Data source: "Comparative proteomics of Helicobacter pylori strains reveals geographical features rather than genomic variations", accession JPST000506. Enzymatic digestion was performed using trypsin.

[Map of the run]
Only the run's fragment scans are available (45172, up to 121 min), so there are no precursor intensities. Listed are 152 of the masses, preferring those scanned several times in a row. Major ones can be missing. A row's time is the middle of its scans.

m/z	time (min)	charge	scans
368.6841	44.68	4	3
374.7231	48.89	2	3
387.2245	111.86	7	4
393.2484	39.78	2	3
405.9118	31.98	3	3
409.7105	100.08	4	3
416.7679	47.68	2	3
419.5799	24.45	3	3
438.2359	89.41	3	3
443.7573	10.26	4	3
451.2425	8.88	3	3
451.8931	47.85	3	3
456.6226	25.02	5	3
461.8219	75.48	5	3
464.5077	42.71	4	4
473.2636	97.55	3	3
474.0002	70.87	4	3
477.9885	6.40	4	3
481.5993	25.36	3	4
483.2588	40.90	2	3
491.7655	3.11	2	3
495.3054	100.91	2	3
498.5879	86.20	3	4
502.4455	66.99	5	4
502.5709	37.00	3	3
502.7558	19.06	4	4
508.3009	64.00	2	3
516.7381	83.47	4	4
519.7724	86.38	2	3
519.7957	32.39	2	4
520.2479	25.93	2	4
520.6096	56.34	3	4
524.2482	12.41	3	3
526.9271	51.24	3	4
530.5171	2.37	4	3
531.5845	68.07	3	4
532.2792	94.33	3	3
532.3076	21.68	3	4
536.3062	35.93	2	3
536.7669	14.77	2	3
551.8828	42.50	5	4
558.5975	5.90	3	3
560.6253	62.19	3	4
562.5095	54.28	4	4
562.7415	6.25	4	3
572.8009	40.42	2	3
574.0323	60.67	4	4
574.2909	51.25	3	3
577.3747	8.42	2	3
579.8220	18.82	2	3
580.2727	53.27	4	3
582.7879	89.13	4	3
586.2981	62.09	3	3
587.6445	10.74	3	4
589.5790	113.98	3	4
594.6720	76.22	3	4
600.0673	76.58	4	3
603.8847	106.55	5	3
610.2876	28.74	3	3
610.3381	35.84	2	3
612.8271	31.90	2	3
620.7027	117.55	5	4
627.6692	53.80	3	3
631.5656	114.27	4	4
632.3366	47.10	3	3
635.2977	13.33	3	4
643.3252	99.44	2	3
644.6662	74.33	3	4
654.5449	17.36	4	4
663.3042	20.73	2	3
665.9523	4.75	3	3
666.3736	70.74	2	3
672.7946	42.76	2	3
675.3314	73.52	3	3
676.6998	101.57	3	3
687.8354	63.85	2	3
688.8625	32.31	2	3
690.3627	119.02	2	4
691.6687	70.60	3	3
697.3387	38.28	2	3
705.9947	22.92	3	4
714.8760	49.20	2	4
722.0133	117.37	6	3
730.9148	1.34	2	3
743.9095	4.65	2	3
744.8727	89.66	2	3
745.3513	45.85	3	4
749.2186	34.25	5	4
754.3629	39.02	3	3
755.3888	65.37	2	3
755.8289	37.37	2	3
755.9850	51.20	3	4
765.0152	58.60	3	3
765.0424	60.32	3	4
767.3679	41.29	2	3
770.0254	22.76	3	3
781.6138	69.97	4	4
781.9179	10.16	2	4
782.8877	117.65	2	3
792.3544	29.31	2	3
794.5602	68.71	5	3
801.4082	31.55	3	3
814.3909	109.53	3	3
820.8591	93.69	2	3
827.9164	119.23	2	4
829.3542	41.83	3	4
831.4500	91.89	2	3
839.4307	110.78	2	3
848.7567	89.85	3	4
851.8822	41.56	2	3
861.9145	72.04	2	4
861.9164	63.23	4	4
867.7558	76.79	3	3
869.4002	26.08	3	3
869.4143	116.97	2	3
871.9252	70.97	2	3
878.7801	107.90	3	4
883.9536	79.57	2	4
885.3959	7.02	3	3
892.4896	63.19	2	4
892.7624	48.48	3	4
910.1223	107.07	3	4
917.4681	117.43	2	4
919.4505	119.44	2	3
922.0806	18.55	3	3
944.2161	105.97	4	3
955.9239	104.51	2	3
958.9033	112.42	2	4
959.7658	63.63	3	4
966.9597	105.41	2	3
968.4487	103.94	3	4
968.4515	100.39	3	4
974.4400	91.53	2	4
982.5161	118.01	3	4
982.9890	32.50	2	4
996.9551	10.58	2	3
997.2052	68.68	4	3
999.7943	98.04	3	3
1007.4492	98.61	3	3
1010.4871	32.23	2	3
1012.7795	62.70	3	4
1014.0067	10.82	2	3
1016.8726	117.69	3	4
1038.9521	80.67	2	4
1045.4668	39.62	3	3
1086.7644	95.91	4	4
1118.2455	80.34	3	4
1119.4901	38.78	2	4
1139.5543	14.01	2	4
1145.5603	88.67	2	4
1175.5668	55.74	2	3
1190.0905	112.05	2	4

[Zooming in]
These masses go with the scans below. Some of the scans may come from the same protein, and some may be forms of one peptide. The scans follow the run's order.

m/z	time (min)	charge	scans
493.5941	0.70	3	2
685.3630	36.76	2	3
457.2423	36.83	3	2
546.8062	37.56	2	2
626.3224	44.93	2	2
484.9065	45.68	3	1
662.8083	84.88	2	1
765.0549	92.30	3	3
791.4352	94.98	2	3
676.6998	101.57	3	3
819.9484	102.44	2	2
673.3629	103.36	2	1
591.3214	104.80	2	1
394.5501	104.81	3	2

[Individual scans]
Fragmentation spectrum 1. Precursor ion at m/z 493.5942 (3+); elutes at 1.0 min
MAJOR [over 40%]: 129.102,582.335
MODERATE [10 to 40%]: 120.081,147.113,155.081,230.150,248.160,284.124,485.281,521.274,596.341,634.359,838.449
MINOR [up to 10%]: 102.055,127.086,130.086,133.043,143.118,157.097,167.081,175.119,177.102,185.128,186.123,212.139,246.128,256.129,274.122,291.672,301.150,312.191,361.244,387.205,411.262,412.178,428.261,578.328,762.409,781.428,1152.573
Identified fragments: 147.113 = y(1), 248.160 = y(2), 361.244 = y(3), 521.274 = y(4), 634.359 = y(5), 781.428 = y(6), 838.449 = y(7), 1152.573 = y(10), 230.150 = b(2), 129.102 = y(1)-H2O, 130.086 = y(1)-NH3, 212.139 = b(2)-H2O, 284.124 = internal PGE, 387.205 = internal LC[+57.0215]I, 102.055 = immonium E, 120.081 = immonium F, 133.043 = immonium C(cam)
Hits: {"TKPGEQGFLC[+57.0215]ITK": "near certain"}
Protein: Acetyl-coenzyme A synthetase (acsA, O25686)

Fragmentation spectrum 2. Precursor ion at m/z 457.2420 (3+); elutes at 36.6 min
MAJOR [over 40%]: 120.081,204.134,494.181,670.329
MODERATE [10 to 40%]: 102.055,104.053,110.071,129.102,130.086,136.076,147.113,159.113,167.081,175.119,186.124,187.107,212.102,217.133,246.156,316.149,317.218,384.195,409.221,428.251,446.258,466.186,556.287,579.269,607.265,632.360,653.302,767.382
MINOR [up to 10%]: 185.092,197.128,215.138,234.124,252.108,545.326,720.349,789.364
Identified fragments: 147.113 = y(1), 204.134 = y(2), 317.218 = y(3), 159.113 = y(3)^2, 446.258 = y(4), 545.326 = y(5), 632.360 = y(6), 129.102 = y(1)-H2O, 130.086 = y(1)-NH3, 186.124 = y(2)-H2O, 187.107 = y(2)-NH3, 428.251 = y(4)-H2O, 494.181 = b(4)-H2O, 607.265 = b(5)-H2O, 720.349 = b(6)-H2O, 102.055 = a(1), 252.108 = internal NH, 316.149 = internal SVE, 104.053 = immonium M, 110.071 = immonium H
Hits: {"EMNHILSVEIGK": "near certain"}
Protein: a variant or close relative of Acetyl-coenzyme A synthetase (acsA, O25686)

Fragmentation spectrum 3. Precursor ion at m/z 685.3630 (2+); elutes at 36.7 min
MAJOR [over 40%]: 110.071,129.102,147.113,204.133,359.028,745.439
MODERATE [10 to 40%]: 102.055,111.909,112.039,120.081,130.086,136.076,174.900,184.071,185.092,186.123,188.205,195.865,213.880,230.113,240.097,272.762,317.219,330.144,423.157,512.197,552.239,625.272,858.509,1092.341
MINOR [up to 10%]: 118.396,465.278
The same neutral mass as scan 2, in a different charge state and at about the same time. Recurring here: scan 2's y(1), y(2) and y(3).
Identified fragments: 147.113 = y(1), 204.133 = y(2), 317.219 = y(3), 745.439 = y(7), 512.197 = b(4), 625.272 = b(5), 129.102 = y(1)-H2O, 130.086 = y(1)-NH3, 186.123 = y(2)-H2O, 102.055 = a(1), 110.071 = immonium H
Hits: {"EMNHILSVEIGK": "very likely"}
Protein: a variant or close relative of Acetyl-coenzyme A synthetase (acsA, O25686)

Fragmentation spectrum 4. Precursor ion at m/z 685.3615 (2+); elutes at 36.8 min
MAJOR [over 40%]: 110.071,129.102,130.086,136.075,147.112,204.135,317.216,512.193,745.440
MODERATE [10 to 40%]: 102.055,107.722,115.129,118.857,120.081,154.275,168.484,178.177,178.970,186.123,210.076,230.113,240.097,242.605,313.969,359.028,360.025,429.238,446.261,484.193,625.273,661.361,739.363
Same precursor as scan 3 and at about the same time. The peaks in common include that scan's b(4), b(5), y(1), y(2), y(3) and y(7).
Identified fragments: 147.112 = y(1), 204.135 = y(2), 317.216 = y(3), 446.261 = y(4), 745.440 = y(7), 512.193 = b(4), 625.273 = b(5), 129.102 = y(1)-H2O, 130.086 = y(1)-NH3, 186.123 = y(2)-H2O, 429.238 = y(4)-NH3, 102.055 = a(1), 484.193 = a(4), 110.071 = immonium H
Hits: {"EMNHILSVEIGK": "near certain"}
Protein: a variant or close relative of Acetyl-coenzyme A synthetase (acsA, O25686)

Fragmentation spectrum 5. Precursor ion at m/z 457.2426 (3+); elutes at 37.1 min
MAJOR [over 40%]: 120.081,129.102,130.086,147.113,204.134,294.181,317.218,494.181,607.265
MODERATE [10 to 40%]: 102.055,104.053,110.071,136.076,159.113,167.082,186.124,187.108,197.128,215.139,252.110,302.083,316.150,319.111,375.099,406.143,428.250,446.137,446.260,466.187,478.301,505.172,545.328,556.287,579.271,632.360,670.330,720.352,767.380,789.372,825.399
The same precursor as scan 2. The peaks in common include scan 2's y(1), y(2), y(3), y(3)^2, y(4), y(5) and y(6).
Identified fragments: 147.113 = y(1), 204.134 = y(2), 317.218 = y(3), 159.113 = y(3)^2, 446.260 = y(4), 545.328 = y(5), 632.360 = y(6), 825.399 = b(7), 129.102 = y(1)-H2O, 130.086 = y(1)-NH3, 186.124 = y(2)-H2O, 187.108 = y(2)-NH3, 428.250 = y(4)-H2O, 494.181 = b(4)-H2O, 607.265 = b(5)-H2O, 720.352 = b(6)-H2O, 102.055 = a(1), 252.110 = internal NH, 316.150 = internal SVE, 104.053 = immonium M, 110.071 = immonium H
Hits: {"EMNHILSVEIGK": "near certain"}
Protein: a variant or close relative of Acetyl-coenzyme A synthetase (acsA, O25686)

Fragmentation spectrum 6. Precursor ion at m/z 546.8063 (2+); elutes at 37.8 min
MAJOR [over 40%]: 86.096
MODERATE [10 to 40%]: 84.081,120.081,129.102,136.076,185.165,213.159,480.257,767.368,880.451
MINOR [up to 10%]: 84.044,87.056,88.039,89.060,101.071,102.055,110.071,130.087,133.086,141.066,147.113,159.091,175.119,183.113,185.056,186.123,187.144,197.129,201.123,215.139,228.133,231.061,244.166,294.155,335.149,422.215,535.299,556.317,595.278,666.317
Identified fragments: 175.119 = y(1), 480.257 = y(4), 595.278 = y(5), 666.317 = y(6), 767.368 = y(7), 880.451 = y(8), 213.159 = b(2), 185.165 = a(2), 187.144 = internal IT-CO, 197.129 = internal IT-H2O, 215.139 = internal IT, 86.096 = immonium L/I, 88.039 = immonium D, 120.081 = immonium F
Hits: {"LVITADGTFR": "near certain"}
Protein: Acetyl-coenzyme A synthetase (acsA, O25686)

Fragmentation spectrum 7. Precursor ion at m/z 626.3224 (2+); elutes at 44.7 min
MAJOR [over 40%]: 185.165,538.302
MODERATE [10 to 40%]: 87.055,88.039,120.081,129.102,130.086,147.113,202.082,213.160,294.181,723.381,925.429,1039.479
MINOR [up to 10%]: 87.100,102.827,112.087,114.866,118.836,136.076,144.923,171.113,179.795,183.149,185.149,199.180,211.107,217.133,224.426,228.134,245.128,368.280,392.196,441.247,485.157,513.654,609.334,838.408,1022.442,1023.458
Identified fragments: 147.113 = y(1), 294.181 = y(2), 441.247 = y(3), 538.302 = y(4), 609.334 = y(5), 723.381 = y(6), 838.408 = y(7), 925.429 = y(8), 1039.479 = y(9), 213.160 = b(2), 129.102 = y(1)-H2O, 130.086 = y(1)-NH3, 1022.442 = y(9)-NH3, 185.165 = a(2), 202.082 = internal NS, 217.133 = internal PF-CO, 228.134 = internal LN, 245.128 = internal PF, 392.196 = internal PFF, 87.055 = immonium N, 88.039 = immonium D, 120.081 = immonium F
Hits: {"VLNSDNAPFFK": "near certain"}
Protein: Acetyl-coenzyme A synthetase (acsA, O25686)

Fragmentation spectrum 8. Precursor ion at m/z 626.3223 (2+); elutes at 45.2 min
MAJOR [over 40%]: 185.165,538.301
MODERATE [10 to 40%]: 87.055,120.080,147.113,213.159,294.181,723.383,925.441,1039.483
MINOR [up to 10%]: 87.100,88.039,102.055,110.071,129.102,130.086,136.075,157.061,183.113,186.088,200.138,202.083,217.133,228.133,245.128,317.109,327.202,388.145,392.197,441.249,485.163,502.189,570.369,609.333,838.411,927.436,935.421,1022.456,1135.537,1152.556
Same precursor as scan 7. Shared peaks include scan 7's y(2), y(3), y(4), y(5), y(6), y(7), y(8) and y(9).
Identified fragments: 147.113 = y(1), 294.181 = y(2), 441.249 = y(3), 538.301 = y(4), 609.333 = y(5), 723.383 = y(6), 838.411 = y(7), 925.441 = y(8), 1039.483 = y(9), 1152.556 = y(10), 213.159 = b(2), 327.202 = b(3), 129.102 = y(1)-H2O, 130.086 = y(1)-NH3, 1022.456 = y(9)-NH3, 1135.537 = y(10)-NH3, 185.165 = a(2), 186.088 = internal NA, 200.138 = internal LN-CO, 202.083 = internal NS, 217.133 = internal PF-CO, 228.133 = internal LN, 245.128 = internal PF, 317.109 = internal NSD, 388.145 = internal SDNA, 392.197 = internal PFF, 87.055 = immonium N, 88.039 = immonium D, 120.080 = immonium F
Hits: {"VLNSDNAPFFK": "near certain"}
Protein: Acetyl-coenzyme A synthetase (acsA, O25686)

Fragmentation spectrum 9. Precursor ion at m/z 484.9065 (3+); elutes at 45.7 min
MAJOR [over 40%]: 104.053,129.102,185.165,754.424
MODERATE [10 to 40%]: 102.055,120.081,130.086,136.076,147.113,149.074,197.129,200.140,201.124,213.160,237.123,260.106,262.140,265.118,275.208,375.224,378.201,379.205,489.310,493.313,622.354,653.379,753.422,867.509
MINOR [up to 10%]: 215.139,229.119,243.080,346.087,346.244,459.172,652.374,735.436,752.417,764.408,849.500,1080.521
Identified fragments: 147.113 = y(1), 275.208 = y(2), 346.244 = y(3), 493.313 = y(4), 622.354 = y(5), 735.436 = y(6), 1080.521 = y(9), 260.106 = b(2), 129.102 = y(1)-H2O, 130.086 = y(1)-NH3, 243.080 = b(2)-NH3, 346.087 = internal DDD, 459.172 = internal LDDD, 102.055 = immonium E, 104.053 = immonium M, 120.081 = immonium F
Hits: {"MQLDDDLEFAKK": "near certain"}
Protein: a variant or close relative of Acetyl-coenzyme A synthetase (acsA, O25686)

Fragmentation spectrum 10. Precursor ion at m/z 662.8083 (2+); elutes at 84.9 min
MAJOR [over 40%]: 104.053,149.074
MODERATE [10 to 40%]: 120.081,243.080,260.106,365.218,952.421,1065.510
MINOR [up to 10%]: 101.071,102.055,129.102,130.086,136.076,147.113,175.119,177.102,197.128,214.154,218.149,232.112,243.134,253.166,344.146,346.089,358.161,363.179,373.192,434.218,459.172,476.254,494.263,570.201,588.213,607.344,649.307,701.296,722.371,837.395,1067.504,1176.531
Compared with scan 9, this peptide measures about 128.10 Da lighter. Shared peaks include scan 9's b(2) and y(1). Moved by the same mass: scan 9's y(3) to 218.149 (y(2) here), y(4) to 365.218 (y(3) here), y(5) to 494.263 (y(4) here), y(6) to 607.344 (y(5) here), y(9) to 952.421 (y(8) here).
Identified fragments: 147.113 = y(1), 218.149 = y(2), 365.218 = y(3), 494.263 = y(4), 607.344 = y(5), 722.371 = y(6), 837.395 = y(7), 952.421 = y(8), 1065.510 = y(9), 260.106 = b(2), 373.192 = b(3), 129.102 = y(1)-H2O, 130.086 = y(1)-NH3, 476.254 = y(4)-H2O, 1176.531 = y(10)-NH3, 243.080 = b(2)-NH3, 232.112 = a(2), 243.134 = internal LE, 344.146 = internal LDD, 346.089 = internal DDD, 358.161 = internal DLE, 459.172 = internal LDDD, 101.071 = immonium Q, 102.055 = immonium E, 104.053 = immonium M, 120.081 = immonium F
Hits: {"MQLDDDLEFAK": "near certain"}
Protein: a variant or close relative of Acetyl-coenzyme A synthetase (acsA, O25686)

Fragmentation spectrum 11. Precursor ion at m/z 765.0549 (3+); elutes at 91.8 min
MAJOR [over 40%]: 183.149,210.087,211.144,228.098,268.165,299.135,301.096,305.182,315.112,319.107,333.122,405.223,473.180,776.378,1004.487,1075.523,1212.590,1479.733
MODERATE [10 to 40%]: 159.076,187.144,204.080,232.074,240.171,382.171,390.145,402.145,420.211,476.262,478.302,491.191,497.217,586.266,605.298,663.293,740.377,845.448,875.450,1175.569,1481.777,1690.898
Identified fragments: 305.182 = y(3), 420.211 = y(4), 663.293 = y(6), 776.378 = y(7), 875.450 = y(8), 1004.487 = y(9), 1075.523 = y(10), 1212.590 = y(11), 1479.733 = y(14), 740.377 = y(14)^2, 845.448 = y(16)^2, 159.076 = b(2), 319.107 = b(3), 390.145 = b(4), 491.191 = b(5), 301.096 = b(3)-H2O, 473.180 = b(5)-H2O, 586.266 = b(6)-H2O, 183.149 = internal LP-CO, 204.080 = internal C[+57.0215]A-CO, 211.144 = internal LP, 232.074 = internal C[+57.0215]A, 268.165 = internal LPG, 315.112 = internal C[+57.0215]AT-H2O, 333.122 = internal C[+57.0215]AT, 405.223 = internal PGIH, 476.262 = internal PGIHA, 478.302 = internal PLPGI
Hits: {"ASC[+57.0215]ATLPLPGIHAEVLNEDGTK": "near certain"}
Protein: Acetyl-coenzyme A synthetase (acsA, O25686)

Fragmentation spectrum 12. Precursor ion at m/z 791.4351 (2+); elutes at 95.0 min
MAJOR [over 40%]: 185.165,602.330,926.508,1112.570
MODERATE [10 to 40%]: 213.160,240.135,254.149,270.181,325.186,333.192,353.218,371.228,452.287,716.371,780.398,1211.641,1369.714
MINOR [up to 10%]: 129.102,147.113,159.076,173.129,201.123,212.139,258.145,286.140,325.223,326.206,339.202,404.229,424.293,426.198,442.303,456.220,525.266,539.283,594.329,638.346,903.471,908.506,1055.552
Identified fragments: 147.113 = y(1), 333.192 = y(2), 404.229 = y(3), 602.330 = y(5), 716.371 = y(6), 926.508 = y(8), 1055.552 = y(9), 1112.570 = y(10), 1211.641 = y(11), 1369.714 = y(13), 213.160 = b(2), 270.181 = b(3), 371.228 = b(4), 129.102 = y(1)-H2O, 908.506 = y(8)-H2O, 353.218 = b(4)-H2O, 452.287 = b(5)-H2O, 638.346 = b(7)-H2O, 185.165 = a(2), 159.076 = internal GT, 173.129 = internal TV-CO, 201.123 = internal TV, 240.135 = internal GTV-H2O, 258.145 = internal GTV, 286.140 = internal VGE, 325.186 = internal PIN
Hits: {"VLGTVGEPINPTAWK": "near certain"}
Protein: Acetyl-coenzyme A synthetase (acsA, O25686)

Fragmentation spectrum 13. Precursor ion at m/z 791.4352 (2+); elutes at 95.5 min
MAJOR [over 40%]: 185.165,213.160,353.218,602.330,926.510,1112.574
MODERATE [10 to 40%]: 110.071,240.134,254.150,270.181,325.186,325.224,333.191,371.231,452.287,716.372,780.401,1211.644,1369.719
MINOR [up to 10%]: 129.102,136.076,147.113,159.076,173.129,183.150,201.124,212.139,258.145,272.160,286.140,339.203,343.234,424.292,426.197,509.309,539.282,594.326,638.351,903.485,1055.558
The same precursor as scan 12. Recurring here: that scan's y(2), y(5), y(6), y(8), y(9), y(10), y(11) and y(13).
Identified fragments: 147.113 = y(1), 333.191 = y(2), 602.330 = y(5), 716.372 = y(6), 926.510 = y(8), 1055.558 = y(9), 1112.574 = y(10), 1211.644 = y(11), 1369.719 = y(13), 213.160 = b(2), 270.181 = b(3), 371.231 = b(4), 129.102 = y(1)-H2O, 353.218 = b(4)-H2O, 452.287 = b(5)-H2O, 509.309 = b(6)-H2O, 638.351 = b(7)-H2O, 185.165 = a(2), 343.234 = a(4), 159.076 = internal GT, 173.129 = internal TV-CO, 201.124 = internal TV, 240.134 = internal GTV-H2O, 254.150 = internal LGT-H2O, 258.145 = internal GTV, 272.160 = internal LGT, 286.140 = internal VGE, 325.186 = internal PIN, 594.326 = internal PINPTA
Hits: {"VLGTVGEPINPTAWK": "near certain"}
Protein: Acetyl-coenzyme A synthetase (acsA, O25686)

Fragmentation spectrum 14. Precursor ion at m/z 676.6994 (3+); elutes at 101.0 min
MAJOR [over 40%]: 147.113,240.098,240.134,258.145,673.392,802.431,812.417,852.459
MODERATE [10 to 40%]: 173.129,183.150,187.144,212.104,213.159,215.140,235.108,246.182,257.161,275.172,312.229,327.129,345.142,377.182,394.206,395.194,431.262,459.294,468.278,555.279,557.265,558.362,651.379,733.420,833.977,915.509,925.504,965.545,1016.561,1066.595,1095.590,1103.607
Identified fragments: 147.113 = y(1), 246.182 = y(2), 173.129 = y(3)^2, 459.294 = y(4), 558.362 = y(5), 673.392 = y(6), 802.431 = y(7), 915.509 = y(8), 1016.561 = y(9), 1103.607 = y(10), 258.145 = b(2), 468.278 = b(4), 812.417 = b(7), 925.504 = b(8), 240.134 = b(2)-H2O, 187.144 = internal IT-CO, 215.140 = internal IT, 327.129 = internal TQD-H2O, 345.142 = internal TQD, 555.279 = internal PITQD
Hits: {"KEPITQDLSTLEDVNVVK": "near certain"}
Protein: Acetyl-coenzyme A synthetase (acsA, O25686)

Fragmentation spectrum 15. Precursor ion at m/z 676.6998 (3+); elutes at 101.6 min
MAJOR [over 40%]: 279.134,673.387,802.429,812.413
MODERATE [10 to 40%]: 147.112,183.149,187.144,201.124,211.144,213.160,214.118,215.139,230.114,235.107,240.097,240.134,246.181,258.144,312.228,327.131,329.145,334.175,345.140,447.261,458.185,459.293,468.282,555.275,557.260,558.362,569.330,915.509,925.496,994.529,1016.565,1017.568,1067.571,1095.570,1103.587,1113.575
Same precursor as scan 14. Shared peaks include scan 14's y(2), y(4), y(5), y(6), y(7), y(8), y(9) and y(10).
Identified fragments: 147.112 = y(1), 246.181 = y(2), 459.293 = y(4), 558.362 = y(5), 673.387 = y(6), 802.429 = y(7), 915.509 = y(8), 1016.565 = y(9), 1103.587 = y(10), 258.144 = b(2), 468.282 = b(4), 569.330 = b(5), 812.413 = b(7), 925.496 = b(8), 1113.575 = b(10), 240.134 = b(2)-H2O, 994.529 = b(9)-H2O, 1095.570 = b(10)-H2O, 183.149 = internal PI-CO, 187.144 = internal IT-CO, 201.124 = internal LS, 211.144 = internal PI, 214.118 = internal VN, 215.139 = internal IT, 230.114 = internal TQ, 327.131 = internal TQD-H2O, 329.145 = internal DVN, 345.140 = internal TQD, 458.185 = internal EDVN, 555.275 = internal PITQD, 1017.568 = y(9) 13C
Hits: {"KEPITQDLSTLEDVNVVK": "near certain"}
Protein: Acetyl-coenzyme A synthetase (acsA, O25686)

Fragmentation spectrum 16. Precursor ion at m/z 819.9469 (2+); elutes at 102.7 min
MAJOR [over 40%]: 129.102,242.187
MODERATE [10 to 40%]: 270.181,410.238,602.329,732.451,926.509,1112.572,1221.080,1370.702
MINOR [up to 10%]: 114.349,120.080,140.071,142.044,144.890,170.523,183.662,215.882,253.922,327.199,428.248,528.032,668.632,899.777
Identified fragments: 602.329 = y(5), 926.509 = y(8), 1112.572 = y(10), 270.181 = b(2), 327.199 = b(3), 428.248 = b(4), 410.238 = b(4)-H2O, 129.102 = a(1), 242.187 = a(2)
Hits: {"[+57.0215]-VLGTVGEPINPTAWK": "toss-up"}
Protein: Acetyl-coenzyme A synthetase (acsA, O25686), if the peptide is right

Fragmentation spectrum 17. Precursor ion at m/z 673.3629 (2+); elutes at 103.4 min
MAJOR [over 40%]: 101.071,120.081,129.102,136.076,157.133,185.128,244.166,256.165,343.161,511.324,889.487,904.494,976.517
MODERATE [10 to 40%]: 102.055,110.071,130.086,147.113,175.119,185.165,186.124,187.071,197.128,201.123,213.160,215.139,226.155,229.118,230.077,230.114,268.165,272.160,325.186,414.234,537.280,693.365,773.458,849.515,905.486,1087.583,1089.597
Identified fragments: 147.113 = y(1), 244.166 = y(2), 511.324 = y(5), 773.458 = y(7), 904.494 = y(8), 229.118 = b(2), 343.161 = b(3), 129.102 = y(1)-H2O, 130.086 = y(1)-NH3, 226.155 = y(2)-H2O, 201.123 = a(2), 268.165 = internal PGL, 136.076 = immonium Y
Hits: {"LDNVMYVPGLPK": "near certain"}
Protein: Acetyl-coenzyme A synthetase (acsA, O25686)

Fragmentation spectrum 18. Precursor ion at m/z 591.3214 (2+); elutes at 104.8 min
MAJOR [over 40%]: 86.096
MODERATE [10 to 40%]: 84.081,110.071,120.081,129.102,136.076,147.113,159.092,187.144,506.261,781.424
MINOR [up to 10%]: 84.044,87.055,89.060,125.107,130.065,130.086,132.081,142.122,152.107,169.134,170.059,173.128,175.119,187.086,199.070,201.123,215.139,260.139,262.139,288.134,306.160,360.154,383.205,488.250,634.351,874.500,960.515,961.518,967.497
Identified fragments: 147.113 = y(1), 262.139 = y(2), 506.261 = y(4), 634.351 = y(5), 781.424 = y(6), 967.497 = y(7), 215.139 = b(2), 129.102 = y(1)-H2O, 130.086 = y(1)-NH3, 488.250 = y(4)-H2O, 383.205 = b(3)-H2O, 187.144 = a(2), 260.139 = internal TW-CO, 288.134 = internal TW, 360.154 = internal PFD, 84.081 = immonium K-NH3, 86.096 = immonium L/I, 120.081 = immonium F, 159.092 = immonium W
Hits: {"LTWFKPFDK": "near certain"}
Protein: Acetyl-coenzyme A synthetase (acsA, O25686)

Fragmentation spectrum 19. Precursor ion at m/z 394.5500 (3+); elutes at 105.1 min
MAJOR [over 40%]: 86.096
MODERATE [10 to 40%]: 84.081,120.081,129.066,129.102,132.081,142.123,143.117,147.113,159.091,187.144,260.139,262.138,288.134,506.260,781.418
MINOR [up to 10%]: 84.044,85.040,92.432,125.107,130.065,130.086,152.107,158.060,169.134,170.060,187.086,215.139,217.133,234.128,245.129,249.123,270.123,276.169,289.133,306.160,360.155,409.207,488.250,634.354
The same neutral mass as scan 18, at another charge and at about the same time. Shared peaks include scan 18's b(2), y(1), y(2), y(4), y(5) and y(6).
Identified fragments: 147.113 = y(1), 262.138 = y(2), 409.207 = y(3), 506.260 = y(4), 634.354 = y(5), 781.418 = y(6), 215.139 = b(2), 129.102 = y(1)-H2O, 130.086 = y(1)-NH3, 488.250 = y(4)-H2O, 187.144 = a(2), 217.133 = internal PF-CO, 245.129 = internal PF, 260.139 = internal TW-CO, 270.123 = internal TW-H2O, 276.169 = internal FK, 288.134 = internal TW, 360.155 = internal PFD, 84.081 = immonium K-NH3, 86.096 = immonium L/I, 120.081 = immonium F, 159.091 = immonium W
Hits: {"LTWFKPFDK": "near certain"}
Protein: Acetyl-coenzyme A synthetase (acsA, O25686)

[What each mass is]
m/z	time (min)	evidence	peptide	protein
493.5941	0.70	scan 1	TKPGEQGFLC[+57.0215]ITK	acsA
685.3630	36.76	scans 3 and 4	EMNHILSVEIGK	a variant or close relative of acsA
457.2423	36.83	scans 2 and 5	EMNHILSVEIGK	a variant or close relative of acsA
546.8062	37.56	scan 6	LVITADGTFR	acsA
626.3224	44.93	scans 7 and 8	VLNSDNAPFFK	acsA
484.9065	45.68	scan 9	MQLDDDLEFAKK	a variant or close relative of acsA
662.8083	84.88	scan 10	MQLDDDLEFAK	a variant or close relative of acsA
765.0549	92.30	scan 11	ASC[+57.0215]ATLPLPGIHAEVLNEDGTK	acsA
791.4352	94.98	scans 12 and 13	VLGTVGEPINPTAWK	acsA
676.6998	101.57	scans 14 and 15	KEPITQDLSTLEDVNVVK	acsA
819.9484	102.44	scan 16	[+57.0215]-VLGTVGEPINPTAWK (only a guess)	acsA, if the peptide is right
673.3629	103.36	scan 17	LDNVMYVPGLPK	acsA
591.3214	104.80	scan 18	LTWFKPFDK	acsA
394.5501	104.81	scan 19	LTWFKPFDK	acsA

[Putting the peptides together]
- Scans 1, 2, 3, 4, 5, 6, 7, 8, 9, 10, 11, 12, 13, 14, 15, 17, 18 and 19: 11 peptides of Acetyl-coenzyme A synthetase (acsA, O25686) or of its close relatives. Scan 16 may belong here too.